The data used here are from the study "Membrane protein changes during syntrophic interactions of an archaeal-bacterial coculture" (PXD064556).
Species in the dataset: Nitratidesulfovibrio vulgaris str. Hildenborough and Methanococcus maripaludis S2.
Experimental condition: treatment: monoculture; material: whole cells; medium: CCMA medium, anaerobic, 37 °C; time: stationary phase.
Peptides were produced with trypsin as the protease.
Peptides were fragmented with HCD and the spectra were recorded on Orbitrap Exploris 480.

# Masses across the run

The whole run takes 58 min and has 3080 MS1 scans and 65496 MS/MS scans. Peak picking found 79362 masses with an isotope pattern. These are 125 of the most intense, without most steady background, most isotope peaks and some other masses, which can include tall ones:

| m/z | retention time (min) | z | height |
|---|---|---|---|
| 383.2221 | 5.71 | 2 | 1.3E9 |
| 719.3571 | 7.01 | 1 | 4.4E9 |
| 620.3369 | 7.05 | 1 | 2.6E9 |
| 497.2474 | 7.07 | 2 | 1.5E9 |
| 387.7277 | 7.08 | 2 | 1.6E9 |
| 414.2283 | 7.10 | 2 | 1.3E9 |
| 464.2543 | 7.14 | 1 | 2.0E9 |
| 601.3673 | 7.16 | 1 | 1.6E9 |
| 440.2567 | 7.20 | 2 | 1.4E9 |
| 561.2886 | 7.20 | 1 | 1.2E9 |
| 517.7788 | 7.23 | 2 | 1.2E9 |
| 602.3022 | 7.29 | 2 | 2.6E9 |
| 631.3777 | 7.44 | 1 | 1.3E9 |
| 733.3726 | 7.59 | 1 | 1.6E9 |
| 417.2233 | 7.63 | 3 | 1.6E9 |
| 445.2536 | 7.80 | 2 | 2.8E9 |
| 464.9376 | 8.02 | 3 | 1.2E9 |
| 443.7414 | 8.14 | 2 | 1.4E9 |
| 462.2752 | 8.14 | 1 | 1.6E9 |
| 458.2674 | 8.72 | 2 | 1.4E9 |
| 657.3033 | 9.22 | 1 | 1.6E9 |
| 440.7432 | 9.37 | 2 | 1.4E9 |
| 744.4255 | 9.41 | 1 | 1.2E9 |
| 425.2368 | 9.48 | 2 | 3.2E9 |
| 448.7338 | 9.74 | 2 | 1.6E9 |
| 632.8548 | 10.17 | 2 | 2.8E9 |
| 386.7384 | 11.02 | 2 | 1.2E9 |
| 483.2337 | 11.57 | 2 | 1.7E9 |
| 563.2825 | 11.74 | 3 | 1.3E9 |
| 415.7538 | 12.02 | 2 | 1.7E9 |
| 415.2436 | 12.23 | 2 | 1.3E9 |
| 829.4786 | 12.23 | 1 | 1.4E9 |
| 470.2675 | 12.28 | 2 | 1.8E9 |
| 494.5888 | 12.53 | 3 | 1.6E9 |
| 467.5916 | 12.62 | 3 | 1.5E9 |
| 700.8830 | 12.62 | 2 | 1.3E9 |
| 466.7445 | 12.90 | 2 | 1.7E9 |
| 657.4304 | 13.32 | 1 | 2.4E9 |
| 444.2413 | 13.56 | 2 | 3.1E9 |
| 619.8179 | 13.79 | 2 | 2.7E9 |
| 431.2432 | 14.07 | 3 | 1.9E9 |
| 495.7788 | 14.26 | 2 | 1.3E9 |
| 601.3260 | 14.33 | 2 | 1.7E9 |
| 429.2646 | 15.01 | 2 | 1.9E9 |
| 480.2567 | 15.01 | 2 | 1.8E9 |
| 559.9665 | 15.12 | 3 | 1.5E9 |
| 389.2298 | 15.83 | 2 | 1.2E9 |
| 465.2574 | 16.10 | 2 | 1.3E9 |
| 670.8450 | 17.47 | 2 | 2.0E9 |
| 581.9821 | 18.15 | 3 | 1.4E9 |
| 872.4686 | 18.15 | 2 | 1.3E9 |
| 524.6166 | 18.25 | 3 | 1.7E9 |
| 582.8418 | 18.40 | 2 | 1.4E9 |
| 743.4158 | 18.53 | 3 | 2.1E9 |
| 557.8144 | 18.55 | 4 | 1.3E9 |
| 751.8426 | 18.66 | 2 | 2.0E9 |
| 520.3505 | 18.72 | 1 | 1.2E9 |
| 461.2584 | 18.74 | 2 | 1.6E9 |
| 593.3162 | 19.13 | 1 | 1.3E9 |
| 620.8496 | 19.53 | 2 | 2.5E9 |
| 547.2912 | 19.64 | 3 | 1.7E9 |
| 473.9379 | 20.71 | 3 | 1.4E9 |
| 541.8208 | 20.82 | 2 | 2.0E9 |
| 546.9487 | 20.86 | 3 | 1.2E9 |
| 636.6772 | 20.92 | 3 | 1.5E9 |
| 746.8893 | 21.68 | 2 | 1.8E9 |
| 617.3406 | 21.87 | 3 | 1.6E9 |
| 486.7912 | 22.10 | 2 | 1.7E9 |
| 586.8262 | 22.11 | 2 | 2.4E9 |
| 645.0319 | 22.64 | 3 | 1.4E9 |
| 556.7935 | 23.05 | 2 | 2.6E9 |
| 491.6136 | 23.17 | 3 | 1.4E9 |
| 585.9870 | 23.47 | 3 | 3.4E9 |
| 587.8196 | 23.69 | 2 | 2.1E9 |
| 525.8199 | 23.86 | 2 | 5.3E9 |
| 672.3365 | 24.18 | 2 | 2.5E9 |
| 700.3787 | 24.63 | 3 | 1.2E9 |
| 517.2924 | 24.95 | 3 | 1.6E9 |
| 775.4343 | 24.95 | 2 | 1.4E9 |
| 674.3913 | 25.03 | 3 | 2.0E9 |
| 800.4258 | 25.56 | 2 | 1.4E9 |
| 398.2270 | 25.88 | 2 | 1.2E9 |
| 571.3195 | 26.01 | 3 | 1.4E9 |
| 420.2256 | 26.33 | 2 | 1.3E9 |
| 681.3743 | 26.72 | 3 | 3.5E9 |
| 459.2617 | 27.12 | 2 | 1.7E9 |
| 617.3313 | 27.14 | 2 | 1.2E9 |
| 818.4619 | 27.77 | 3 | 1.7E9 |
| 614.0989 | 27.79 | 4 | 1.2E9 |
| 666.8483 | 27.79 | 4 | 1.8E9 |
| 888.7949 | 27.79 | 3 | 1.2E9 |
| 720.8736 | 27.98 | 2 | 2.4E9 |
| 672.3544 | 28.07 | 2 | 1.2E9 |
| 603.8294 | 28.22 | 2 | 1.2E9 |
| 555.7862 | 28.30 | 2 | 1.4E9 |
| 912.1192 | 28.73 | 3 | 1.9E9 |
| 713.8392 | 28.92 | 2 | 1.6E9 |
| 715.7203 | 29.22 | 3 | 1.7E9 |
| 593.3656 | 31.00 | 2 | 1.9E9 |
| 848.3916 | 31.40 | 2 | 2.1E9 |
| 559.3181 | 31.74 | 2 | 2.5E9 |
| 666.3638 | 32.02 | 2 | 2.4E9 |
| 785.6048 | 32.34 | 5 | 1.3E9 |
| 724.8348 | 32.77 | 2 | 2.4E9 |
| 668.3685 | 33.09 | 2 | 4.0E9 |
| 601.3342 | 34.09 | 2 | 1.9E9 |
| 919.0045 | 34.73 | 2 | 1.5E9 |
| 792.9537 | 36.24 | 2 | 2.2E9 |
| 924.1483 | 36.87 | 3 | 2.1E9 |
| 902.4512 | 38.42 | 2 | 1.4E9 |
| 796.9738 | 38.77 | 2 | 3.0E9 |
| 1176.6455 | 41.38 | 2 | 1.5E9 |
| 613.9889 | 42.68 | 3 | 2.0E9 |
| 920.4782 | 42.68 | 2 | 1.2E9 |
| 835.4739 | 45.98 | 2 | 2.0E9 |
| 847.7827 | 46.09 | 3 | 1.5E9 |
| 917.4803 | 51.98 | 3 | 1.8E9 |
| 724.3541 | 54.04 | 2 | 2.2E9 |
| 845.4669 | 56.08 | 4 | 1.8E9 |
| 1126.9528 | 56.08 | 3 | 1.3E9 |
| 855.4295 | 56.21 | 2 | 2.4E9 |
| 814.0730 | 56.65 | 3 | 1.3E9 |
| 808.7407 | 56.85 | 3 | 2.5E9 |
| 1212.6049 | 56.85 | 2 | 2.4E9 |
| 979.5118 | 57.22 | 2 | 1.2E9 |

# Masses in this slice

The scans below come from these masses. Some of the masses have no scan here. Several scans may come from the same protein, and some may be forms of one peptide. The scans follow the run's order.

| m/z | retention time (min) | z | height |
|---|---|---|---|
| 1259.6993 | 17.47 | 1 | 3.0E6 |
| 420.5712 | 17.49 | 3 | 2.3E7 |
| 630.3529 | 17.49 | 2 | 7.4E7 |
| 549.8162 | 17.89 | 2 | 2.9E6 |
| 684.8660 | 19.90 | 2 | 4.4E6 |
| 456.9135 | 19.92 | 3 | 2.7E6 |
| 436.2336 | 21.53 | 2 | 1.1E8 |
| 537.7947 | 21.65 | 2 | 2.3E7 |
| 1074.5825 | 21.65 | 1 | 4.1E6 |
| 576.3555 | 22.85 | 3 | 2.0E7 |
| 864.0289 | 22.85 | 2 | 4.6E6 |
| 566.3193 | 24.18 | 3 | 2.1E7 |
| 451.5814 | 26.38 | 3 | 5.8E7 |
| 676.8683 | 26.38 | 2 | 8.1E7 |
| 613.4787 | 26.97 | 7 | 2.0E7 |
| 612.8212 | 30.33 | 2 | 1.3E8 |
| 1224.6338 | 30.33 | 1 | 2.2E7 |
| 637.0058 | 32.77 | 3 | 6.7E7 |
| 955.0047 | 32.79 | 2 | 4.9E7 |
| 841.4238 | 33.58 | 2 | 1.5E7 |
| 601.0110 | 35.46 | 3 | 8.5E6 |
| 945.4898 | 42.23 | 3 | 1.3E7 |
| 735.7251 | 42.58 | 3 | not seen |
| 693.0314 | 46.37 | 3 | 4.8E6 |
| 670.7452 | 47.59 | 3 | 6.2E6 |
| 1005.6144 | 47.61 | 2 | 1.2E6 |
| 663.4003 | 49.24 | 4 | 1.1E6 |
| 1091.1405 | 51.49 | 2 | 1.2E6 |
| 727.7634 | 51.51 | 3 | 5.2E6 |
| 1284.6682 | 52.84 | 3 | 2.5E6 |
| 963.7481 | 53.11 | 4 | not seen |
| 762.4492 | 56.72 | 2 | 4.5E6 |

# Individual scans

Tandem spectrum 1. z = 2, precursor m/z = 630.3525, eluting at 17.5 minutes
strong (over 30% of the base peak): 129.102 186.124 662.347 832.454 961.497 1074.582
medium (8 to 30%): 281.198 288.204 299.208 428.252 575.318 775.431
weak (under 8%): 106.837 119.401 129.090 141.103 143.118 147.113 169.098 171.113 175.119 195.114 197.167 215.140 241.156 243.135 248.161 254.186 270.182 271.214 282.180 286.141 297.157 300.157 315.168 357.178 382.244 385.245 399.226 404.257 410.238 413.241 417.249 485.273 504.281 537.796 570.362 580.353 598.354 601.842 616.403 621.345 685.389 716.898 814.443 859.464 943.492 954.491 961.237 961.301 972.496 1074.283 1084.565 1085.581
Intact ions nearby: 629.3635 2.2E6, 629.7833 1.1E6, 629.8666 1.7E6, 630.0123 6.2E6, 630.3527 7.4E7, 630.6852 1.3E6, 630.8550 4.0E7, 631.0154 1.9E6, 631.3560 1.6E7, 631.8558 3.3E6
Fragment annotation:
mz,ion
175.119,y1
288.204,y2
417.249,y3
504.281,y4
575.318,y5
662.347,y6
775.431,y7
832.454,y8
961.497,y9
1074.582,y10
537.796,y10^2+
601.842,y11^2+
186.124,b2
299.208,b3
428.252,b4
485.273,b5
598.354,b6
685.389,b7
972.496,b10
1085.581,b11
814.443,y8-18
943.492,y9-18
169.098,b2-17
281.198,b3-18
282.180,b3-17
410.238,b4-18
954.491,b10-18
271.214,a3
570.362,a6
621.345,precursor-18^2+
143.118,internal GL-28
171.113,internal GL
215.140,internal IE-28
243.135,internal IE
300.157,internal IEG
413.241,internal IEGL
Rank 1: GKIEGLSASEIR
Match confidence: 99%
From: A-type ATP synthase subunit C (atpC, Q6LYE9)

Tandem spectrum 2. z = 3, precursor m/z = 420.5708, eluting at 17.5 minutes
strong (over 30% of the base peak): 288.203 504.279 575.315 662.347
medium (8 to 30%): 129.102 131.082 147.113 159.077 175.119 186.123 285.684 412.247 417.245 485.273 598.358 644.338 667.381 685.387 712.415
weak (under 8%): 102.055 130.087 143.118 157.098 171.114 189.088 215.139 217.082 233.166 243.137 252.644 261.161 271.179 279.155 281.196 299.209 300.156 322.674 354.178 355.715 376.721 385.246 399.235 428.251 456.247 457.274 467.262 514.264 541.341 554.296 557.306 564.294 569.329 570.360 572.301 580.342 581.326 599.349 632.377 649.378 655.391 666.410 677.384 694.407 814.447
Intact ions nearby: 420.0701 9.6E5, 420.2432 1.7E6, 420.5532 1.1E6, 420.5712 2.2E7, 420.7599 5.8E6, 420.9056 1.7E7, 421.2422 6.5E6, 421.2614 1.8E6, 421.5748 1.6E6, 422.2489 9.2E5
Same neutral mass as scan 1, in a different charge state and at about the same time. The peaks in common include scan 1's b6, b7, y1, y2, y3, y4, y5 and y6.
Fragment annotation:
mz,ion
175.119,y1
288.203,y2
417.245,y3
504.279,y4
252.644,y4^2+
575.315,y5
662.347,y6
186.123,b2
299.209,b3
428.251,b4
485.273,b5
243.137,b5^2+
598.358,b6
685.387,b7
271.179,y2-17
399.235,y3-18
557.306,y5-18
279.155,y5-18^2+
644.338,y6-18
322.674,y6-18^2+
814.447,y8-18
281.196,b3-18
467.262,b5-18
580.342,b6-18
581.326,b6-17
667.381,b7-18
570.360,a6
131.082,internal SA-28
143.118,internal GL-28
159.077,internal SA
171.114,internal GL
189.088,internal SE-28
217.082,internal SE
300.156,internal IEG
102.055,imm. E
Rank 1: GKIEGLSASEIR
Match confidence: 99%
From: A-type ATP synthase subunit C (atpC, Q6LYE9)

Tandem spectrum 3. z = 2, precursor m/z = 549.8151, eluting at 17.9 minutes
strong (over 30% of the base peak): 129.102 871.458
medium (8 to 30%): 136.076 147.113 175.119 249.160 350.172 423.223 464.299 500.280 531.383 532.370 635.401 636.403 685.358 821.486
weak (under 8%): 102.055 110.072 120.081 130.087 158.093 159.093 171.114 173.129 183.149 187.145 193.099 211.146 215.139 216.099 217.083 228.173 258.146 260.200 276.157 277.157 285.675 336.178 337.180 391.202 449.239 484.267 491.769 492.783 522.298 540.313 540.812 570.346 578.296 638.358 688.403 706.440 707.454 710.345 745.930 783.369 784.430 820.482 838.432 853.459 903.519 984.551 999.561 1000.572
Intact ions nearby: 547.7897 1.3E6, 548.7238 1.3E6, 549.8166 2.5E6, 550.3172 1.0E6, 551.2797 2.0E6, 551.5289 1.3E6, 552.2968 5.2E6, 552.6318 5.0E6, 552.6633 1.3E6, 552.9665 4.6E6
Fragment annotation:
mz,ion
147.113,y1
276.157,y2
423.223,y3
522.298,y4
685.358,y5
784.430,y6
871.458,y7
999.561,y8
500.280,y8^2+
228.173,b2
129.102,y1-18
130.087,y1-17
258.146,y2-18
853.459,y7-18
491.769,y8-17^2+
211.146,b2-17
540.812,precursor-18^2+
350.172,internal SVY
449.239,internal SVYV
102.055,imm. E
120.081,imm. F
136.076,imm. Y
1000.572,y8 M+1
Rank 1: VKSVYVFEK
Match confidence: 99%
From: A-type ATP synthase subunit C (atpC, Q6LYE9)

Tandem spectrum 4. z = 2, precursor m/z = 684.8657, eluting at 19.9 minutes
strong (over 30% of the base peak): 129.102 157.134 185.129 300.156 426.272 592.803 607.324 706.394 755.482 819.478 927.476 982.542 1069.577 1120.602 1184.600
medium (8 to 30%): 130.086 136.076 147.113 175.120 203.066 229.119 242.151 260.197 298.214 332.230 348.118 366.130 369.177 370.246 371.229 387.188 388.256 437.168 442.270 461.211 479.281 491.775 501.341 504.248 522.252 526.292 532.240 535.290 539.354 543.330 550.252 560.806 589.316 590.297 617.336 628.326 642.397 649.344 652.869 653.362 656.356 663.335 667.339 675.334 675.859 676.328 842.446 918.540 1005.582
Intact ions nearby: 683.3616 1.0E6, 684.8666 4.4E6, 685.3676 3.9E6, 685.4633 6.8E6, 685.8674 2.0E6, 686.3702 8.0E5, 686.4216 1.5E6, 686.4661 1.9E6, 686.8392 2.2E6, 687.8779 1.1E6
Fragment annotation:
mz,ion
147.113,y1
332.230,y3
607.324,y5
706.394,y6
819.478,y7
982.542,y8
491.775,y8^2+
1069.577,y9
535.290,y9^2+
1184.600,y10
592.803,y10^2+
649.344,y11^2+
185.129,b2
300.156,b3
387.188,b4
550.252,b5
663.335,b6
129.102,y1-18
130.086,y1-17
543.330,y5-64
590.297,y5-17
642.397,y6-64
755.482,y7-64
918.540,y8-64
1120.602,y10-64
560.806,y10-64^2+
369.177,b4-18
532.240,b5-18
157.134,a2
652.869,precursor-64^2+
675.859,precursor-18^2+
203.066,internal DS
229.119,internal LD
348.118,internal DSY-18
366.130,internal DSY
136.076,imm. Y
Rank 1: ALDSYLVQM(+15.99)GKK
Match confidence: 99%
From: A-type ATP synthase subunit C (atpC, Q6LYE9)

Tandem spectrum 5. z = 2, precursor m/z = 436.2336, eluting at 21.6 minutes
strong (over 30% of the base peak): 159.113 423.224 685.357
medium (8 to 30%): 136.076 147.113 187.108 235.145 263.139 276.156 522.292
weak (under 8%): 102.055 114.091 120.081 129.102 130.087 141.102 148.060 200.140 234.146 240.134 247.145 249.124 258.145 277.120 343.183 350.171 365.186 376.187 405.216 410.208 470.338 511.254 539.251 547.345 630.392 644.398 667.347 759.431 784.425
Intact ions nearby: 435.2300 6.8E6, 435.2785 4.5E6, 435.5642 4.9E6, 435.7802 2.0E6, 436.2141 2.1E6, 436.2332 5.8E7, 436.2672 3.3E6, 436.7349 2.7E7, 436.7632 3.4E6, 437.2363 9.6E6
Compared with scan 3, the neutral mass is about 227.16 Da lighter. Recurring here: that scan's y1, y2, y3, y4, y5 and y6.
Fragment annotation:
mz,ion
147.113,y1
276.156,y2
423.224,y3
522.292,y4
685.357,y5
343.183,y5^2+
784.425,y6
187.108,b2
350.171,b3
129.102,y1-18
130.087,y1-17
258.145,y2-18
405.216,y3-18
667.347,y5-18
159.113,a2
235.145,internal VY-28
247.145,internal VF
249.124,internal FE-28
263.139,internal VY
277.120,internal FE
376.187,internal VFE
410.208,internal YVF
539.251,internal YVFE
102.055,imm. E
120.081,imm. F
136.076,imm. Y
Rank 1: SVYVFEK
Match confidence: 99%
From: A-type ATP synthase subunit C (atpC, Q6LYE9)

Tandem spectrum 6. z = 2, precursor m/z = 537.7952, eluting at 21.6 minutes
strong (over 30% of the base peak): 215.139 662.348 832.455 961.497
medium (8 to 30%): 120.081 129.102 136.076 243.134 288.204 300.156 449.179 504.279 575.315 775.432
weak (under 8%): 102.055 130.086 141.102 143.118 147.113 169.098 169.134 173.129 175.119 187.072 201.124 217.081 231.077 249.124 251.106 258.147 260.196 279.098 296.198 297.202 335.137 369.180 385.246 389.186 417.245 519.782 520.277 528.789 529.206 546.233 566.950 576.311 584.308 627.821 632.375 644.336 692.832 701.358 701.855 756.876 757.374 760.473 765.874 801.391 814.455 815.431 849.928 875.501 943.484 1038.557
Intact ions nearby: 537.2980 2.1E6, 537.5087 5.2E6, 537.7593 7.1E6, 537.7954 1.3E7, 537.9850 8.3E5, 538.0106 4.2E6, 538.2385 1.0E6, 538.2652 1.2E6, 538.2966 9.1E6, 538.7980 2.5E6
Relative to scan 1, this peptide measures about 185.11 Da lighter. The peaks in common include that scan's y2, y3, y4, y5, y6, y7, y8 and y9. Shifted by that mass: scan 1's b4 to 243.134 (b2 here), b5 to 300.156 (b3 here).
Fragment annotation:
mz,ion
175.119,y1
288.204,y2
417.245,y3
504.279,y4
575.315,y5
662.348,y6
775.432,y7
832.455,y8
961.497,y9
243.134,b2
300.156,b3
644.336,y6-18
815.431,y8-17
943.484,y9-18
215.139,a2
528.789,precursor-18^2+
173.129,internal LS-28
187.072,internal EG
201.124,internal LS
217.081,internal SE
258.147,internal GLS
102.055,imm. E
Rank 1: IEGLSASEIR
Match confidence: 99%
From: A-type ATP synthase subunit C (atpC, Q6LYE9)
Another precursor seems to contribute: NGYNPAEFSEYDKSRLEK/4 at m/z 537.51, with y1 147.113, b3 335.137, b4 449.179, b5 546.233, y5 632.375, y6 760.473, y7 875.501, y8 1038.557

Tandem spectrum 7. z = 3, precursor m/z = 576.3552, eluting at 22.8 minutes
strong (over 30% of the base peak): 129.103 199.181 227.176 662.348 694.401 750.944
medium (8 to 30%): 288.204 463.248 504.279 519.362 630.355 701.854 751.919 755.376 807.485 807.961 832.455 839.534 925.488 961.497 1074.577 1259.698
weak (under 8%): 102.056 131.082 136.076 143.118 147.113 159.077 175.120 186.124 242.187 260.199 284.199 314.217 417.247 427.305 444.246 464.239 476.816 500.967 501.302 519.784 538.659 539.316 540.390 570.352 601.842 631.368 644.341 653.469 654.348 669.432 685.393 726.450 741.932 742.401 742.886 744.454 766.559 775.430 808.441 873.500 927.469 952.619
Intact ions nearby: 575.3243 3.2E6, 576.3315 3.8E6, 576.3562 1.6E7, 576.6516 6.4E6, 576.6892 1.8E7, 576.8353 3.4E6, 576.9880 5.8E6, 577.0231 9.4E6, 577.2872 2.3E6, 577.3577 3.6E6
Compared with scan 2, this peptide measures about 467.35 Da heavier. The peaks in common include scan 2's y1, y2, y3, y4 and y6. Moved by the same mass, divided by the ion's charge: that scan's b2 to 653.469 (b6 here), b3 to 766.559 (b7 here), b5 to 952.619 (b9 here), b5^2+ to 476.816 (b9^2+ here).
Fragment annotation:
mz,ion
175.120,y1
288.204,y2
417.247,y3
504.279,y4
662.348,y6
775.430,y7
832.455,y8
961.497,y9
1074.577,y10
601.842,y11^2+
1259.698,y12
630.355,y12^2+
694.401,y13^2+
750.944,y14^2+
500.967,y14^3+
807.485,y15^2+
538.659,y15^3+
227.176,b2
653.469,b6
766.559,b7
952.619,b9
476.816,b9^2+
644.341,y6-18
685.393,y13-18^2+
741.932,y14-18^2+
199.181,a2
570.352,precursor-18^3+
131.082,internal SA-28
159.077,internal SA
186.124,internal KG
242.187,internal IK
314.217,internal KGK
427.305,internal IKGK
102.056,imm. E
501.302,y14^3+ M+1
Rank 1: IIIKGKIEGLSASEIR
Match confidence: 99%
From: A-type ATP synthase subunit C (atpC, Q6LYE9)

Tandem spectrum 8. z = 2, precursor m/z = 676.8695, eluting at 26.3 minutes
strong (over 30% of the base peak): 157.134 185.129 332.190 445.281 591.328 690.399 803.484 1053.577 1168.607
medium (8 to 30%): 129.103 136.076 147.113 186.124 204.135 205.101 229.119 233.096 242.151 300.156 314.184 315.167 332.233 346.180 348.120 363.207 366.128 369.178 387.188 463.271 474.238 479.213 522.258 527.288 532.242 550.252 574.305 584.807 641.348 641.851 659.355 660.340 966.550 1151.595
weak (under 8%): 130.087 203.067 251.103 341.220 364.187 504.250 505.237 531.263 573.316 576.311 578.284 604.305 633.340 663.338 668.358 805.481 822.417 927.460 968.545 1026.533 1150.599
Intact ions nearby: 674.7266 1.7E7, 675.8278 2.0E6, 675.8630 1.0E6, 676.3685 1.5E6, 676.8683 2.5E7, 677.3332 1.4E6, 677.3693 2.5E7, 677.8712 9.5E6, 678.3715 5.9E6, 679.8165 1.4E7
Against scan 4, the neutral mass is about 15.99 Da lighter. Recurring here: that scan's b2, b3, b4, b5, b6, y1 and y3. Moved by the same mass: that scan's y5 to 591.328, y6 to 690.399, y7 to 803.484, y8 to 966.550, y9 to 1053.577.
Fragment annotation:
mz,ion
147.113,y1
332.233,y3
463.271,y4
591.328,y5
690.399,y6
803.484,y7
966.550,y8
1053.577,y9
527.288,y9^2+
1168.607,y10
584.807,y10^2+
641.348,y11^2+
185.129,b2
300.156,b3
387.188,b4
550.252,b5
663.338,b6
129.103,y1-18
130.087,y1-17
574.305,y5-17
1150.599,y10-18
369.178,b4-18
532.242,b5-18
157.134,a2
522.258,a5
668.358,precursor-17^2+
186.124,internal GK
203.067,internal DS
229.119,internal LD
251.103,internal SY
341.220,internal LVQ
348.120,internal DSY-18
364.187,internal SYL
366.128,internal DSY
479.213,internal LDSY
136.076,imm. Y
641.851,y11^2+ M+1
Rank 1: ALDSYLVQMGKK
Match confidence: 98%
From: A-type ATP synthase subunit C (atpC, Q6LYE9)

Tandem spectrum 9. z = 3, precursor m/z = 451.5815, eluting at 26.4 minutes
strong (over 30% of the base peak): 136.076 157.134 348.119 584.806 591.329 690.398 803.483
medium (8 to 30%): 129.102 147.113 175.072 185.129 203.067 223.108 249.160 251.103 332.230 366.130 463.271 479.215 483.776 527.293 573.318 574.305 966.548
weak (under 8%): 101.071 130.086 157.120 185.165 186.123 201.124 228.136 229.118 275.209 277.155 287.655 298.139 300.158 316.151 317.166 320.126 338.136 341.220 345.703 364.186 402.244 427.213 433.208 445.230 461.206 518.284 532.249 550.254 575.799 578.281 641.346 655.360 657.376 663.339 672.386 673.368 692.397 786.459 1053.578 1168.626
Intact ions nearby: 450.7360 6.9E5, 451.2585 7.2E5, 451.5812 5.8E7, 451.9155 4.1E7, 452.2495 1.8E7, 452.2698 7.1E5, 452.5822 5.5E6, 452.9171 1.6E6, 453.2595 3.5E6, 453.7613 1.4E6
Same neutral mass as scan 8, in a different charge state and at about the same time. Shared peaks include that scan's y5, y6, y7, y8, y9, y9^2+, y10^2+ and y11^2+.
Fragment annotation:
mz,ion
147.113,y1
275.209,y2
332.230,y3
463.271,y4
591.329,y5
690.398,y6
345.703,y6^2+
803.483,y7
402.244,y7^2+
966.548,y8
483.776,y8^2+
1053.578,y9
527.293,y9^2+
584.806,y10^2+
641.346,y11^2+
185.129,b2
300.158,b3
550.254,b5
663.339,b6
129.102,y1-18
130.086,y1-17
574.305,y5-17
287.655,y5-17^2+
673.368,y6-17
786.459,y7-17
518.284,y9-18^2+
575.799,y10-18^2+
157.134,a2
175.072,internal DS-28
186.123,internal GK
201.124,internal LD-28
203.067,internal DS
223.108,internal SY-28
228.136,internal VQ
229.118,internal LD
249.160,internal YL-28
251.103,internal SY
277.155,internal YL
298.139,internal LDS-18
316.151,internal LDS
317.166,internal MGK
341.220,internal LVQ
348.119,internal DSY-18
364.186,internal SYL
366.130,internal DSY
479.215,internal LDSY
101.071,imm. Q
136.076,imm. Y
Rank 1: ALDSYLVQMGKK
Match confidence: 99%
From: A-type ATP synthase subunit C (atpC, Q6LYE9)

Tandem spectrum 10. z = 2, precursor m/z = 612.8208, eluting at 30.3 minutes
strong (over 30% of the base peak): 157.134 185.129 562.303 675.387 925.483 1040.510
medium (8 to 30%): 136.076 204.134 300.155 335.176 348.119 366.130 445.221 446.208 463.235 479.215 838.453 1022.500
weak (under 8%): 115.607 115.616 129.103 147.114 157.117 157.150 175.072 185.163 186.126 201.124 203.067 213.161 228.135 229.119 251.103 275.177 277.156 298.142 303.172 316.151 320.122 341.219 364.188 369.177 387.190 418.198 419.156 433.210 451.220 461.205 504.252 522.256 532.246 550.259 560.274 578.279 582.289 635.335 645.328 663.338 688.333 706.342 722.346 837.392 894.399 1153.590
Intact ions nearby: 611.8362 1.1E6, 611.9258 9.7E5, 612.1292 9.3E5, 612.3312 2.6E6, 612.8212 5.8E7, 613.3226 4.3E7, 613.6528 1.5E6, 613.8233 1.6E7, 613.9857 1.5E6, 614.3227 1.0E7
Against scan 9, the neutral mass is about 128.10 Da lighter. The peaks in common include scan 9's b2, b3, b5, b6 and y1. Moved by the same mass: scan 9's y3 to 204.134 (y2 here), y4 to 335.176 (y3 here), y5 to 463.235 (y4 here), y6 to 562.303 (y5 here), y7 to 675.387 (y6 here).
Fragment annotation:
mz,ion
147.114,y1
204.134,y2
335.176,y3
463.235,y4
562.303,y5
675.387,y6
838.453,y7
925.483,y8
1040.510,y9
1153.590,y10
185.129,b2
300.155,b3
387.190,b4
550.259,b5
663.338,b6
129.103,y1-18
186.126,y2-18
445.221,y4-18
446.208,y4-17
1022.500,y9-18
369.177,b4-18
532.246,b5-18
645.328,b6-18
157.134,a2
522.256,a5
175.072,internal DS-28
201.124,internal LD-28
203.067,internal DS
213.161,internal LV
228.135,internal VQ
229.119,internal LD
251.103,internal SY
277.156,internal YL
298.142,internal LDS-18
316.151,internal LDS
341.219,internal LVQ
348.119,internal DSY-18
364.188,internal SYL
366.130,internal DSY
479.215,internal LDSY
136.076,imm. Y
Rank 1: ALDSYLVQMGK
Match confidence: 99%
From: A-type ATP synthase subunit C (atpC, Q6LYE9)

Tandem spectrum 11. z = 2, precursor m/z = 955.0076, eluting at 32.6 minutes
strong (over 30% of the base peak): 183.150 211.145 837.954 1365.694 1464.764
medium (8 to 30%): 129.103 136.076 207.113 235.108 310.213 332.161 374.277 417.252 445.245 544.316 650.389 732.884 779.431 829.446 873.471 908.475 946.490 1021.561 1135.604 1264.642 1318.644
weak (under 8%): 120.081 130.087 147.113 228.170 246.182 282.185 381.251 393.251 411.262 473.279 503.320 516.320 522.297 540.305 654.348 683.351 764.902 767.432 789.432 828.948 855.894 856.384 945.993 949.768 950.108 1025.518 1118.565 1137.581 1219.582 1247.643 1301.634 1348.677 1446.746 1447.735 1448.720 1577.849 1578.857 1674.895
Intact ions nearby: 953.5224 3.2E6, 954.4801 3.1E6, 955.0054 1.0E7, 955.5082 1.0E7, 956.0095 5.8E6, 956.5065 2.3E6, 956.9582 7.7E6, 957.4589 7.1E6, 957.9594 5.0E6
Fragment annotation:
mz,ion
147.113,y1
246.182,y2
374.277,y3
503.320,y4
650.389,y5
779.431,y6
908.475,y7
1021.561,y8
1135.604,y9
1264.642,y10
1365.694,y11
683.351,y11^2+
1464.764,y12
732.884,y12^2+
1577.849,y13
789.432,y13^2+
1674.895,y14
837.954,y14^2+
873.471,y15^2+
235.108,b2
332.161,b3
445.245,b4
544.316,b5
129.103,y1-18
130.087,y1-17
228.170,y2-18
1348.677,y11-17
1446.746,y12-18
1447.735,y12-17
828.948,y14-18^2+
829.446,y14-17^2+
207.113,a2
417.252,a4
516.320,a5
945.993,precursor-18^2+
946.490,precursor-17^2+
183.150,internal PI-28
211.145,internal PI
282.185,internal API
310.213,internal PIV
381.251,internal APIV
411.262,internal PIVT
540.305,internal PIVTE
654.348,internal PIVTEN
120.081,imm. F
136.076,imm. Y
1578.857,y13 M+1
Rank 1: YAPIVTENLEEFEKVK
Match confidence: 99%
From: A-type ATP synthase subunit C (atpC, Q6LYE9)

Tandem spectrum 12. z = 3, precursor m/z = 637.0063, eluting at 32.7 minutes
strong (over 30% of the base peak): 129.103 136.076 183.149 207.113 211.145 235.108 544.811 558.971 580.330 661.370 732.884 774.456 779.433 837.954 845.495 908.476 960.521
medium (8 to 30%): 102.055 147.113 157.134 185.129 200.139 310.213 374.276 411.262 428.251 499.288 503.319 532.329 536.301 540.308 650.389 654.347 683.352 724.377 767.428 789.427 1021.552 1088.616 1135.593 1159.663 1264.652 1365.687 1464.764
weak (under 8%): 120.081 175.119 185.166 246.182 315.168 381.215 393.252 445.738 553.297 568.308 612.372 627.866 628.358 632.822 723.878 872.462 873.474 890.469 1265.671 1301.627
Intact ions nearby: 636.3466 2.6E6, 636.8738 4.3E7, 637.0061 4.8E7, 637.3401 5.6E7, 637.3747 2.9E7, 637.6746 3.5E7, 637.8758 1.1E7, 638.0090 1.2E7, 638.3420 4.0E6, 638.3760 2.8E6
The same neutral mass as scan 11, in a different charge state and at about the same time. The peaks in common include scan 11's y10, y11, y11^2+, y12, y12^2+, y13^2+, y14^2+ and y15^2+.
Fragment annotation:
mz,ion
147.113,y1
246.182,y2
374.276,y3
503.319,y4
650.389,y5
779.433,y6
908.476,y7
1021.552,y8
1135.593,y9
568.308,y9^2+
1264.652,y10
632.822,y10^2+
1365.687,y11
683.352,y11^2+
1464.764,y12
732.884,y12^2+
789.427,y13^2+
837.954,y14^2+
558.971,y14^3+
873.474,y15^2+
235.108,b2
129.103,y1-18
381.215,y6-18^2+
890.469,y7-18
445.738,y7-18^2+
723.878,y12-18^2+
724.377,y12-17^2+
207.113,a2
310.213,internal PIV
411.262,internal PIVT
540.308,internal PIVTE
654.347,internal PIVTEN
102.055,imm. E
120.081,imm. F
136.076,imm. Y
Rank 1: YAPIVTENLEEFEKVK
Match confidence: 99%
From: A-type ATP synthase subunit C (atpC, Q6LYE9)
Another precursor seems to contribute: IAKDAIEMLLR/2 at m/z 636.87, with y1 175.119, b2 185.129, b4 428.251, b5 499.288, y4 532.329, b6 612.372, y5 661.370, y6 774.456, y7 845.495, b8 872.462, y8 960.521, y9 1088.616

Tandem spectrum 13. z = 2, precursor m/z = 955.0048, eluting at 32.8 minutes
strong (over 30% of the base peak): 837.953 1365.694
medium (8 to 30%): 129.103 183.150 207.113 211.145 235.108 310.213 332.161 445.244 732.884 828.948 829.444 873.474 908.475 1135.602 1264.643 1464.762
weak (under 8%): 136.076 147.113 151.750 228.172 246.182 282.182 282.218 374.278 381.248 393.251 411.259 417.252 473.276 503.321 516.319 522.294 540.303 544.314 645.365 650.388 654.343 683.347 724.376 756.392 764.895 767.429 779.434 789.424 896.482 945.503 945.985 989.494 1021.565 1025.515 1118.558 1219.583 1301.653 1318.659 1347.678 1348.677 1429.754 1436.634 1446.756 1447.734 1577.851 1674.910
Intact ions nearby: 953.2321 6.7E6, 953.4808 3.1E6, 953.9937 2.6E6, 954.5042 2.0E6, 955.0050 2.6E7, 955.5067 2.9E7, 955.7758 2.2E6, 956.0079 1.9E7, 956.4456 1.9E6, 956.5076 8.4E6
The same neutral mass as scan 12, in a different charge state and at about the same time. Shared peaks include that scan's y10, y11, y11^2+, y12, y12^2+, y13^2+, y14^2+ and y15^2+.
Fragment annotation:
mz,ion
147.113,y1
246.182,y2
374.278,y3
503.321,y4
650.388,y5
779.434,y6
908.475,y7
1021.565,y8
1135.602,y9
1264.643,y10
1365.694,y11
683.347,y11^2+
1464.762,y12
732.884,y12^2+
1577.851,y13
789.424,y13^2+
1674.910,y14
837.953,y14^2+
873.474,y15^2+
235.108,b2
332.161,b3
445.244,b4
544.314,b5
645.365,b6
129.103,y1-18
228.172,y2-18
1347.678,y11-18
1348.677,y11-17
1446.756,y12-18
1447.734,y12-17
724.376,y12-17^2+
828.948,y14-18^2+
829.444,y14-17^2+
756.392,b7-18
207.113,a2
417.252,a4
516.319,a5
183.150,internal PI-28
211.145,internal PI
282.182,internal API
310.213,internal PIV
381.248,internal APIV
411.259,internal PIVT
540.303,internal PIVTE
654.343,internal PIVTEN
136.076,imm. Y
Rank 1: YAPIVTENLEEFEKVK
Match confidence: 99%
From: A-type ATP synthase subunit C (atpC, Q6LYE9)

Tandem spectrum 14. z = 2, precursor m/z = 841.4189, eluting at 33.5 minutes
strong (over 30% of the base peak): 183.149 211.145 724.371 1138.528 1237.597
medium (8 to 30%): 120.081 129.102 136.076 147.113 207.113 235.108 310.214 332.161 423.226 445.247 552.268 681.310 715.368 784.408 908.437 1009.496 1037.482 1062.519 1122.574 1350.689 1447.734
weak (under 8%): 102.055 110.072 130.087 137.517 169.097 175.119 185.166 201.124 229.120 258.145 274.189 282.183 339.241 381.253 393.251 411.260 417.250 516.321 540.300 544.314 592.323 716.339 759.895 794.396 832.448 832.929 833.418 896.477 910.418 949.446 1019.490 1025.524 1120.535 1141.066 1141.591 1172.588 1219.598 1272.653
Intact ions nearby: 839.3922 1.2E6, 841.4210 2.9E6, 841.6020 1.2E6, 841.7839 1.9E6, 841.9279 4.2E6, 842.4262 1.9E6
Compared with scan 13, this peptide measures about 227.17 Da lighter. Shared peaks include scan 13's b2, b3, b4, b5 and y1. Moved by the same mass: that scan's y5 to 423.226 (y3 here), y6 to 552.268 (y4 here), y7 to 681.310 (y5 here), y8 to 794.396 (y6 here), y9 to 908.437 (y7 here).
Fragment annotation:
mz,ion
147.113,y1
423.226,y3
552.268,y4
681.310,y5
794.396,y6
908.437,y7
1037.482,y8
1138.528,y9
1237.597,y10
1350.689,y11
1447.734,y12
724.371,y12^2+
759.895,y13^2+
235.108,b2
332.161,b3
445.247,b4
544.314,b5
129.102,y1-18
130.087,y1-17
258.145,y2-18
1219.598,y10-18
715.368,y12-18^2+
207.113,a2
417.250,a4
516.321,a5
169.097,internal AP
183.149,internal PI-28
201.124,internal VT
211.145,internal PI
282.183,internal API
310.214,internal PIV
381.253,internal APIV
411.260,internal PIVT
540.300,internal PIVTE
102.055,imm. E
120.081,imm. F
136.076,imm. Y
Rank 1: YAPIVTENLEEFEK
Match confidence: 99%
From: A-type ATP synthase subunit C (atpC, Q6LYE9)
Another precursor seems to contribute: KIGNDYEEIPLKIVDTGYGIER/3 at m/z 841.45, with y1 175.119, y9 1009.496, b9 1062.519, y10 1122.574, b11 1272.653

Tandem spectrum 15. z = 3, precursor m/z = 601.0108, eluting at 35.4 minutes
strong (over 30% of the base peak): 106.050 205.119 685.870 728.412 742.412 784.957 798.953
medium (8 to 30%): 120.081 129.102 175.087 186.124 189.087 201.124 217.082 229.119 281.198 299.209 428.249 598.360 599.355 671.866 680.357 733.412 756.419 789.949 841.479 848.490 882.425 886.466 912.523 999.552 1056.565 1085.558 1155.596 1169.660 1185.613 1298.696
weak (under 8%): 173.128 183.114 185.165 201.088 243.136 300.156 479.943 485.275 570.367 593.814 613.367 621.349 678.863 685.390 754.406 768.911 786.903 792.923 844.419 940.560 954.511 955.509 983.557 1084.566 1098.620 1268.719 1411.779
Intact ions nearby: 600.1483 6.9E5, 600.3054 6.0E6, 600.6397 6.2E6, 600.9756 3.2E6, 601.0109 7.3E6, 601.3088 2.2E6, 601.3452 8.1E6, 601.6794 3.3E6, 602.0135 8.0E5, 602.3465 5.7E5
Against scan 2, the neutral mass is about 541.32 Da heavier. Recurring here: scan 2's b2, b3, b4, b5, b6 and b7.
Fragment annotation:
mz,ion
106.050,y1
205.119,y2
186.124,b2
299.209,b3
428.249,b4
485.275,b5
598.360,b6
685.390,b7
621.349,b12^2+
685.870,b13^2+
742.412,b14^2+
798.953,b15^2+
848.490,b16^2+
1098.620,y10-18
281.198,b3-18
733.412,b14-18^2+
789.949,b15-18^2+
570.367,a6
173.128,internal LS-28
183.114,internal LS-18
189.087,internal SE-28
201.124,internal LS
217.082,internal SE
243.136,internal IE
300.156,internal IEG
Rank 1: GKIEGLSASEIREILVS
Match confidence: 99%
From: A-type ATP synthase subunit C (atpC, Q6LYE9)

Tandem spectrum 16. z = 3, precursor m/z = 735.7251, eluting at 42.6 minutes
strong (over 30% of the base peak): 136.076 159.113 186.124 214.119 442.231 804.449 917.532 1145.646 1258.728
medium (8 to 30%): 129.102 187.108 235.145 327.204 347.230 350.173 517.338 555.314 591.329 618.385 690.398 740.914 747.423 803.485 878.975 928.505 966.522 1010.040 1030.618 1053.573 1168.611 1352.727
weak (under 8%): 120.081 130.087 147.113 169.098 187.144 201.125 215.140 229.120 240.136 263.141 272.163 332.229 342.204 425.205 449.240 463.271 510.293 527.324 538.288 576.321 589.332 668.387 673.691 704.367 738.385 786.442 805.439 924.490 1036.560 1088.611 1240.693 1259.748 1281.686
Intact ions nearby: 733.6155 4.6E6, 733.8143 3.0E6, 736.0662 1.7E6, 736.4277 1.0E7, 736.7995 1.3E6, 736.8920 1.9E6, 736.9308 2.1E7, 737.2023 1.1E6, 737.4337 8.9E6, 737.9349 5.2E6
Against scan 8, this peptide measures about 852.43 Da heavier. Shared peaks include scan 8's y1, y3, y4, y5, y6, y7, y9 and y10.
Fragment annotation:
mz,ion
147.113,y1
332.229,y3
463.271,y4
591.329,y5
690.398,y6
803.485,y7
1053.573,y9
1168.611,y10
1281.686,y11
1352.727,y12
740.914,y13^2+
805.439,y14^2+
878.975,y15^2+
928.505,y16^2+
1010.040,y17^2+
673.691,y17^3+
187.108,b2
350.173,b3
449.240,b4
924.490,b8
129.102,y1-18
130.087,y1-17
1036.560,y9-17
169.098,b2-18
159.113,a2
120.081,imm. F
136.076,imm. Y
Rank 1: SVYVFEKALDSYLVQMGKK
Match confidence: 99%
From: A-type ATP synthase subunit C (atpC, Q6LYE9)
Another precursor seems to contribute: NVLDIIGETGISLK/2 at m/z 736.43, with b2 214.119, b3 327.204, y3 347.230, b4 442.231, y5 517.338, b5 555.314, y6 618.385, y7 747.423, y8 804.449, y9 917.532, y10 1030.618, y11 1145.646, y12 1258.728

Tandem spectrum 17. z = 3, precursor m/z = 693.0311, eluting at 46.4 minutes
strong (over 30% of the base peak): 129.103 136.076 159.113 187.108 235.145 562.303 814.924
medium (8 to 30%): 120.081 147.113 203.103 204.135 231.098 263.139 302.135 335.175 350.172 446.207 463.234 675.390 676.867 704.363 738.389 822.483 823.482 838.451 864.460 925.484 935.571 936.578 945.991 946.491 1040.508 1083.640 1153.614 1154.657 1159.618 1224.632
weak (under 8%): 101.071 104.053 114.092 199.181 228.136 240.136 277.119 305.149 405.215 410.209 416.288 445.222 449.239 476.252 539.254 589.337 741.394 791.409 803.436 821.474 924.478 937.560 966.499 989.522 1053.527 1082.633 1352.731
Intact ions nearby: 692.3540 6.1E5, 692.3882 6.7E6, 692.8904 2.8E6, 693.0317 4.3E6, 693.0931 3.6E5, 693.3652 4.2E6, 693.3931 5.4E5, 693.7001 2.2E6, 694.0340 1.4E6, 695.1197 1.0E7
Relative to scan 16, the neutral mass is about 128.08 Da lighter. Recurring here: scan 16's b2, b3, b4, b8 and y1. Shifted by that mass: that scan's y6 to 562.303 (y5 here), y7 to 675.390 (y6 here), y9 to 925.484 (y8 here), y10 to 1040.508 (y9 here), y12 to 1224.632 (y11 here).
Fragment annotation:
mz,ion
147.113,y1
204.135,y2
335.175,y3
463.234,y4
562.303,y5
675.390,y6
838.451,y7
925.484,y8
1040.508,y9
1224.632,y11
1352.731,y12
676.867,y12^2+
741.394,y13^2+
814.924,y14^2+
864.460,y15^2+
945.991,y16^2+
187.108,b2
350.172,b3
449.239,b4
924.478,b8
129.103,y1-18
445.222,y4-18
446.207,y4-17
159.113,a2
228.136,internal VQ
235.145,internal VY-28
263.139,internal VY
277.119,internal FE
405.215,internal FEK
410.209,internal YVF
476.252,internal FEKA
539.254,internal YVFE
101.071,imm. Q
104.053,imm. M
120.081,imm. F
136.076,imm. Y
946.491,y16^2+ M+1
Rank 1: SVYVFEKALDSYLVQMGK
Match confidence: 99%
From: A-type ATP synthase subunit C (atpC, Q6LYE9)

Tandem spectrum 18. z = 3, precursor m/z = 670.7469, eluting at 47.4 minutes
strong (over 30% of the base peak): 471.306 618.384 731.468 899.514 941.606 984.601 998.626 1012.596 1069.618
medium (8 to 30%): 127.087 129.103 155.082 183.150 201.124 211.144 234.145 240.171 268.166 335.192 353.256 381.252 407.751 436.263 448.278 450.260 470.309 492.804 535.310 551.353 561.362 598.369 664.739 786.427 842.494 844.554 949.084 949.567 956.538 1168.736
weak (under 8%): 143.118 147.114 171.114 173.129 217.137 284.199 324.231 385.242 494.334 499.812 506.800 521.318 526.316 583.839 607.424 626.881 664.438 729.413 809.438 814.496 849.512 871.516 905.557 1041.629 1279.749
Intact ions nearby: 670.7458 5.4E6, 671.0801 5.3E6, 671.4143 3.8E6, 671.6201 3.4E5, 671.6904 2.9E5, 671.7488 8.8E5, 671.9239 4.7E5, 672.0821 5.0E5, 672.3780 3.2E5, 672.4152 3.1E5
Fragment annotation:
mz,ion
147.114,y1
234.145,y2
335.192,y3
448.278,y4
561.362,y5
618.384,y6
731.468,y7
844.554,y8
941.606,y9
471.306,y9^2+
998.626,y10
499.812,y10^2+
1168.736,y12
905.557,y17^2+
201.124,b2
470.309,b4
598.369,b5
842.494,b7
899.514,b8
450.260,b8^2+
1012.596,b9
506.800,b9^2+
1069.618,b10
535.310,b10^2+
583.839,b11^2+
1279.749,b12
129.103,y1-18
173.129,a2
814.496,a7
871.516,a8
984.601,a9
1041.629,a10
664.739,precursor-18^3+
127.087,internal GP-28
143.118,internal GI-28
155.082,internal GP
171.114,internal GI
183.150,internal PI-28
211.144,internal PI
268.166,internal IGP
284.199,internal IIG
324.231,internal PII
381.252,internal IGPI
385.242,internal GLIT
494.334,internal PIIGL
607.424,internal PIIGLI
Rank 1: LSLRQPFGIGPIIGLITSK
Match confidence: 99%
From: A-type ATP synthase subunit C (atpC, Q6LYE9)

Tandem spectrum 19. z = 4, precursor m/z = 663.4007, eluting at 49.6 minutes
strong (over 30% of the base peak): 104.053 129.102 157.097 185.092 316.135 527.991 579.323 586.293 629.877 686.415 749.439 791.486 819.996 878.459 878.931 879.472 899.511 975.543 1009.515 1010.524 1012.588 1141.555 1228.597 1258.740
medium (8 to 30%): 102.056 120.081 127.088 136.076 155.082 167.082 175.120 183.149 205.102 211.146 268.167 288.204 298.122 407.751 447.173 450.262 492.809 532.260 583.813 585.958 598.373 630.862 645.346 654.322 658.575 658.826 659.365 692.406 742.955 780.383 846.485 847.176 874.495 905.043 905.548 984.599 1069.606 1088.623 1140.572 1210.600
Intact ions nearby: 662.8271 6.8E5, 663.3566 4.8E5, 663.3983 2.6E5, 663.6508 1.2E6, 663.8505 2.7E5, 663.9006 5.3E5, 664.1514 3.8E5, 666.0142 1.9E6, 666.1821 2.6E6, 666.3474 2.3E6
Compared with scan 18, the neutral mass is about 640.35 Da heavier. Recurring here: that scan's b5, b8, b8^2+, b9 and b10. Shifted by that mass, divided by the ion's charge: scan 18's y2 to 874.495 (y7 here), y3 to 975.543 (y8 here), y4 to 1088.623 (y9 here), y6 to 1258.740 (y11 here), y9^2+ to 791.486 (y14^2+ here).
Fragment annotation:
mz,ion
175.120,y1
288.204,y2
659.365,y5
874.495,y7
975.543,y8
1088.623,y9
1258.740,y11
629.877,y11^2+
686.415,y12^2+
742.955,y13^2+
791.486,y14^2+
527.991,y14^3+
819.996,y15^2+
905.043,y17^2+
846.485,y23^3+
598.373,b5
899.511,b8
450.262,b8^2+
1012.588,b9
1069.606,b10
984.599,a9
268.167,internal IGP
102.056,imm. E
120.081,imm. F
905.548,y17^2+ M+1
Rank 1: LSLRQPFGIGPIIGLITSKELEIR
Match confidence: 99%
From: A-type ATP synthase subunit C (atpC, Q6LYE9)

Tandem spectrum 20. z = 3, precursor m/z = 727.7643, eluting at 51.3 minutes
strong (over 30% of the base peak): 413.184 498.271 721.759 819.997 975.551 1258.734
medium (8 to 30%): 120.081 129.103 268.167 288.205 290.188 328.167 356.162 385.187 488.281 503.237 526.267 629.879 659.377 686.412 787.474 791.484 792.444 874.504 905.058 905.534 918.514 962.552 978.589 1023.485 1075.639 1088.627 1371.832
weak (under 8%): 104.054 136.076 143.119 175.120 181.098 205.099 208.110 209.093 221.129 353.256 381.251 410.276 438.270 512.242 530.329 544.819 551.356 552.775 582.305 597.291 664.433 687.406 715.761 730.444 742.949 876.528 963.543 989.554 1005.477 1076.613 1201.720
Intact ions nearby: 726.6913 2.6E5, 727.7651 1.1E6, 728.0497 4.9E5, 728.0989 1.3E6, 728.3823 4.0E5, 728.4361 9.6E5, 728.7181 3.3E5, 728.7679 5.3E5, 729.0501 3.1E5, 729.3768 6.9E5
Against scan 19, this peptide measures about 469.30 Da lighter. Shared peaks include scan 19's y9, y11, y11^2+, y12^2+, y13^2+, y14^2+, y15^2+ and y17^2+.
Fragment annotation:
mz,ion
175.120,y1
288.205,y2
530.329,y4
659.377,y5
787.474,y6
874.504,y7
975.551,y8
488.281,y8^2+
1088.627,y9
544.819,y9^2+
1201.720,y10
1258.734,y11
629.879,y11^2+
1371.832,y12
686.412,y12^2+
742.949,y13^2+
791.484,y14^2+
819.997,y15^2+
876.528,y16^2+
905.058,y17^2+
978.589,y18^2+
208.110,b2-18
209.093,b2-17
356.162,b3-17
413.184,b4-17
526.267,b5-17
582.305,b6-18
792.444,b8-18
905.534,b9-18
962.552,b10-18
963.543,b10-17
1075.639,b11-18
1076.613,b11-17
721.759,precursor-18^3+
205.099,internal FG
268.167,internal IGP
381.251,internal IGPI
120.081,imm. F
Rank 1: QPFGIGPIIGLITSKELEIR
Match confidence: 99%
From: A-type ATP synthase subunit C (atpC, Q6LYE9)

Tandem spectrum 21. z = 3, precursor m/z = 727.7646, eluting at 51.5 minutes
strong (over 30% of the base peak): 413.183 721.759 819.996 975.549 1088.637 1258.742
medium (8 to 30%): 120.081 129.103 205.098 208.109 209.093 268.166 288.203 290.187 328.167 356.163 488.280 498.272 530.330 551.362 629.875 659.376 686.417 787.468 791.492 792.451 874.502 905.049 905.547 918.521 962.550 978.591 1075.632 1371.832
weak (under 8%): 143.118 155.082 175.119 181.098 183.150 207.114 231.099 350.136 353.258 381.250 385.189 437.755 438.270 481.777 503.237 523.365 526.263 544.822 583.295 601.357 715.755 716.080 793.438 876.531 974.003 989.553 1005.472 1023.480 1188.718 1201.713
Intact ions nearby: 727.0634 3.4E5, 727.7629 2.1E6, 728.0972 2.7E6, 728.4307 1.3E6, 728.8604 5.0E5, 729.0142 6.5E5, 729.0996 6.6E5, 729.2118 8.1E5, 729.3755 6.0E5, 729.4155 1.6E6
The same precursor as scan 20 and at about the same time. Recurring here: that scan's y11^2+, y12, y12^2+, y14^2+, y15^2+, y16^2+, y17^2+ and y18^2+.
Fragment annotation:
mz,ion
175.119,y1
288.203,y2
530.330,y4
659.376,y5
787.468,y6
874.502,y7
437.755,y7^2+
975.549,y8
488.280,y8^2+
1088.637,y9
544.822,y9^2+
1201.713,y10
601.357,y10^2+
1258.742,y11
629.875,y11^2+
1371.832,y12
686.417,y12^2+
791.492,y14^2+
819.996,y15^2+
876.531,y16^2+
905.049,y17^2+
978.591,y18^2+
208.109,b2-18
209.093,b2-17
356.163,b3-17
413.183,b4-17
526.263,b5-17
583.295,b6-17
792.451,b8-18
962.550,b10-18
1075.632,b11-18
1188.718,b12-18
721.759,precursor-18^3+
155.082,internal GP
205.098,internal FG
268.166,internal IGP
381.250,internal IGPI
120.081,imm. F
905.547,y17^2+ M+1
Rank 1: QPFGIGPIIGLITSKELEIR
Match confidence: 99%
From: A-type ATP synthase subunit C (atpC, Q6LYE9)

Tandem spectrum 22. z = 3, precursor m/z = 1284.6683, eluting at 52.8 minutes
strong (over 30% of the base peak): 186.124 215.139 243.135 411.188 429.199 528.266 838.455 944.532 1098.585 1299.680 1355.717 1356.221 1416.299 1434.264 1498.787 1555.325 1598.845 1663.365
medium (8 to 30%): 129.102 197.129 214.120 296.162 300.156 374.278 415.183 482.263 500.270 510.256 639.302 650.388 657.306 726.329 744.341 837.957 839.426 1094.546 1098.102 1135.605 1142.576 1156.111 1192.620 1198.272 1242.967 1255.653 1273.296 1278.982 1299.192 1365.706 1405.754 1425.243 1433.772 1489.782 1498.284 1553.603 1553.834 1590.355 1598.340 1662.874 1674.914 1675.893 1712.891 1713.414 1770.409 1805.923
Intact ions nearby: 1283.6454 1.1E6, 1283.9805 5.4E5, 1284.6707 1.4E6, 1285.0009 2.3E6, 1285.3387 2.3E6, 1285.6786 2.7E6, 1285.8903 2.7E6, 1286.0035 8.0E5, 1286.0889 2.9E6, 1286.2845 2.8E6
Relative to scan 11, this peptide measures about 1942.98 Da heavier. Shared peaks include scan 11's y3, y5, y9, y11, y14 and y14^2+.
Fragment annotation:
mz,ion
374.278,y3
650.388,y5
1135.605,y9
1365.706,y11
1674.914,y14
837.957,y14^2+
1098.102,y19^2+
1299.192,y23^2+
1355.717,y24^2+
1433.772,y26^2+
1498.284,y27^2+
1598.340,y29^2+
1662.874,y30^2+
243.135,b2
429.199,b4
528.266,b5
657.306,b6
744.341,b7
1142.576,b11
1255.653,b12
129.102,y1-18
1425.243,y26-17^2+
1489.782,y27-17^2+
296.162,b3-18
411.188,b4-18
510.256,b5-18
639.302,b6-18
726.329,b7-18
839.426,b8-18
215.139,a2
500.270,a5
1278.982,precursor-17^3+
300.156,internal LAD
415.183,internal ADVE
838.455,y14^2+ M+1
1356.221,y24^2+ M+1
1434.264,y26^2+ M+1
Rank 1: ELADVESIEGVISSLDGTKYAPIVTENLEEFEKVK
Match confidence: 90%
From: A-type ATP synthase subunit C (atpC, Q6LYE9)

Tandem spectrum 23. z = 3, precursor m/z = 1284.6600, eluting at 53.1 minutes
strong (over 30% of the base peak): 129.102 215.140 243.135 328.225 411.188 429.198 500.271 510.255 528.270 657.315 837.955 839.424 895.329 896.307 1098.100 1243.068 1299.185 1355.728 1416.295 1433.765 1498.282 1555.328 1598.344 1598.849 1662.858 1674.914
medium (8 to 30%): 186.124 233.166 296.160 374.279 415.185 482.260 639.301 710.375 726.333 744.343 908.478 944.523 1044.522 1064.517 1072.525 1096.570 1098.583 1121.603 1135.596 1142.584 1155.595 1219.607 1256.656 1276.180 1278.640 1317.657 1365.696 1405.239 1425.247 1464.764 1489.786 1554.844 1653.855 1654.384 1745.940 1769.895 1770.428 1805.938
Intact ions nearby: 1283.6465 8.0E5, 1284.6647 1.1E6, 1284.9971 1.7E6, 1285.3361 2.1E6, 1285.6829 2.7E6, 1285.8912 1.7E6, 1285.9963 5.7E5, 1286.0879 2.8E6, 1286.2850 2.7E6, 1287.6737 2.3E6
The same precursor as scan 22 and at about the same time. Shared peaks include scan 22's y14^2+, y19^2+, y23^2+, y24^2+, y26^2+, y27^2+, y29^2+ and y30^2+.
Fragment annotation:
mz,ion
374.279,y3
908.478,y7
1135.596,y9
1365.696,y11
1464.764,y12
1674.914,y14
837.955,y14^2+
1745.940,y15
1098.100,y19^2+
1155.595,y20^2+
1299.185,y23^2+
1355.728,y24^2+
1405.239,y25^2+
1433.765,y26^2+
1498.282,y27^2+
1554.844,y28^2+
1598.344,y29^2+
1662.858,y30^2+
1769.895,y32^2+
243.135,b2
429.198,b4
528.270,b5
657.315,b6
744.343,b7
129.102,y1-18
1425.247,y26-17^2+
1489.786,y27-17^2+
1653.855,y30-18^2+
296.160,b3-18
411.188,b4-18
510.255,b5-18
639.301,b6-18
726.333,b7-18
839.424,b8-18
215.140,a2
500.271,a5
1278.640,precursor-18^3+
415.185,internal ADVE
1598.849,y29^2+ M+1
Rank 1: ELADVESIEGVISSLDGTKYAPIVTENLEEFEKVK
Match confidence: 99%
From: A-type ATP synthase subunit C (atpC, Q6LYE9)

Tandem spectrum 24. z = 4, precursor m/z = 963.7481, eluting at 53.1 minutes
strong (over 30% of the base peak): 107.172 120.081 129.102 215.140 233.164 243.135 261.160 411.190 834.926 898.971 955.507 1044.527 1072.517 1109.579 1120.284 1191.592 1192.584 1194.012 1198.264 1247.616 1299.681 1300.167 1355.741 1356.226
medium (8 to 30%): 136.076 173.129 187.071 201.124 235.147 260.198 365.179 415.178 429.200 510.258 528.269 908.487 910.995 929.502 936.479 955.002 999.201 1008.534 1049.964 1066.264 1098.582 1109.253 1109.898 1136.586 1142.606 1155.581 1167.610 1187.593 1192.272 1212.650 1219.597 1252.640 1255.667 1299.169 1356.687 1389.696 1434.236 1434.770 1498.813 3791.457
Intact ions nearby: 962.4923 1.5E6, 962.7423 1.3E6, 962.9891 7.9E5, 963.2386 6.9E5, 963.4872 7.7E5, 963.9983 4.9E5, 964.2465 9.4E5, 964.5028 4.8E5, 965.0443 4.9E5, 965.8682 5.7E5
The same neutral mass as scan 23, at another charge and at about the same time. Shared peaks include scan 23's b2, b4, b5, y7, y20^2+, y23^2+ and y24^2+.
Fragment annotation:
mz,ion
908.487,y7
955.002,y16^2+
1155.581,y20^2+
1255.667,y22^2+
1299.169,y23^2+
1355.741,y24^2+
999.201,y27^3+
243.135,b2
429.200,b4
528.269,b5
129.102,y1-18
1247.616,y10-17
411.190,b4-18
510.258,b5-18
215.140,a2
120.081,imm. F
136.076,imm. Y
1299.681,y23^2+ M+1
Rank 1: ELADVESIEGVISSLDGTKYAPIVTENLEEFEKVK
Match confidence: 90%
From: A-type ATP synthase subunit C (atpC, Q6LYE9)

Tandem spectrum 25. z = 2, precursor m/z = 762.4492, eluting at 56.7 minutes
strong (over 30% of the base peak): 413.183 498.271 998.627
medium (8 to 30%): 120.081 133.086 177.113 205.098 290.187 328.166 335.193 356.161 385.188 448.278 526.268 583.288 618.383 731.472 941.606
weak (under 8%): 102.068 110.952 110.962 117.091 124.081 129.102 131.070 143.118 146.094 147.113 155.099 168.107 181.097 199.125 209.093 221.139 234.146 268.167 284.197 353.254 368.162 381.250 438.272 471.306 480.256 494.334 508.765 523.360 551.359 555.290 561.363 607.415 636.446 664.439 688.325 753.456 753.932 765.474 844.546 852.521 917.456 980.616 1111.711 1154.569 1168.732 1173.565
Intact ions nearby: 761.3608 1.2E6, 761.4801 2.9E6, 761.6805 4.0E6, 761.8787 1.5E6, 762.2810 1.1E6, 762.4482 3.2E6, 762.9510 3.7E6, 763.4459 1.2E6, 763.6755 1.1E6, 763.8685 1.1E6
Compared with scan 18, the neutral mass is about 486.34 Da lighter. Recurring here: scan 18's y5, y6, y7, y8, y9, y9^2+, y10 and y12. Moved by the same mass: scan 18's b7 to 356.161 (b3 here), b8 to 413.183 (b4 here), b9 to 526.268 (b5 here), b10 to 583.288 (b6 here).
Fragment annotation:
mz,ion
147.113,y1
234.146,y2
335.193,y3
448.278,y4
561.363,y5
618.383,y6
731.472,y7
844.546,y8
941.606,y9
471.306,y9^2+
998.627,y10
1111.711,y11
1168.732,y12
209.093,b2
356.161,b3
413.183,b4
526.268,b5
583.288,b6
129.102,y1-18
980.616,y10-18
181.097,a2
328.166,a3
385.188,a4
498.271,a5
555.290,a6
753.932,precursor-17^2+
205.098,internal FG
268.167,internal IGP
284.197,internal IIG
381.250,internal IGPI
494.334,internal PIIGL
607.415,internal PIIGLI
120.081,imm. F
Rank 1: (-17.03)-QPFGIGPIIGLITSK
Match confidence: 99%
From: A-type ATP synthase subunit C (atpC, Q6LYE9)

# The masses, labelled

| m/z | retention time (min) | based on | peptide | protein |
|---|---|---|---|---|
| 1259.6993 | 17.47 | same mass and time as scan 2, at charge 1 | GKIEGLSASEIR | atpC |
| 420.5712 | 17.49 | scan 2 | GKIEGLSASEIR | atpC |
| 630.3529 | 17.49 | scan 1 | GKIEGLSASEIR | atpC |
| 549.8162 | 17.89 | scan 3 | VKSVYVFEK | atpC |
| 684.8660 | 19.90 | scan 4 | ALDSYLVQM(+15.99)GKK | atpC |
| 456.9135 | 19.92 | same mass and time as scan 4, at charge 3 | ALDSYLVQM(+15.99)GKK | atpC |
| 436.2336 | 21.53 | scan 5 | SVYVFEK | atpC |
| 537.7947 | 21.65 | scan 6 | IEGLSASEIR | atpC |
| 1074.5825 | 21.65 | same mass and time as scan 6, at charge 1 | IEGLSASEIR | atpC |
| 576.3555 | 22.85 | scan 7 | IIIKGKIEGLSASEIR | atpC |
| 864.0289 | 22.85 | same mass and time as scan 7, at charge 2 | IIIKGKIEGLSASEIR | atpC |
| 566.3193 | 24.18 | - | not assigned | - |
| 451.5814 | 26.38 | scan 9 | ALDSYLVQMGKK | atpC |
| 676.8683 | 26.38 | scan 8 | ALDSYLVQMGKK | atpC |
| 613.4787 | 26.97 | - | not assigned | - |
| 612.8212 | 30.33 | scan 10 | ALDSYLVQMGK | atpC |
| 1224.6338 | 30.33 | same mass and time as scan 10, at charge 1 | ALDSYLVQMGK | atpC |
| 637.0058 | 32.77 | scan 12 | YAPIVTENLEEFEKVK | atpC |
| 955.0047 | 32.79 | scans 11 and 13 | YAPIVTENLEEFEKVK | atpC |
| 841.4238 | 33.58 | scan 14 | YAPIVTENLEEFEK | atpC |
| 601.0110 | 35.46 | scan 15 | GKIEGLSASEIREILVS | atpC |
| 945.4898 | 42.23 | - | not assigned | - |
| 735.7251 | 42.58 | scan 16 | SVYVFEKALDSYLVQMGKK | atpC |
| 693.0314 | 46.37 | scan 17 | SVYVFEKALDSYLVQMGK | atpC |
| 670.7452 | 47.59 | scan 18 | LSLRQPFGIGPIIGLITSK | atpC |
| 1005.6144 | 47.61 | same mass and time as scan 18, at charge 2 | LSLRQPFGIGPIIGLITSK | atpC |
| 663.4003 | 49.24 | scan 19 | LSLRQPFGIGPIIGLITSKELEIR | atpC |
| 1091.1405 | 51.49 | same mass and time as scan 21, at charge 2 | QPFGIGPIIGLITSKELEIR | atpC |
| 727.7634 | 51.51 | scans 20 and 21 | QPFGIGPIIGLITSKELEIR | atpC |
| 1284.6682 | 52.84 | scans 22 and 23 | ELADVESIEGVISSLDGTKYAPIVTENLEEFEKVK | atpC |
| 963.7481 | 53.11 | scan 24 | ELADVESIEGVISSLDGTKYAPIVTENLEEFEKVK | atpC |
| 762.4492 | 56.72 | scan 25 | (-17.03)-QPFGIGPIIGLITSK | atpC |

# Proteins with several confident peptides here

- Scans 1, 2, 3, 4, 5, 6, 7, 8, 9, 10, 11, 12, 13, 14, 15, 16, 17, 18, 19, 20, 21, 22, 23, 24 and 25: 17 peptides of A-type ATP synthase subunit C (atpC, Q6LYE9). These scans cover residues 290-367 and 371-391 of its 391 residues.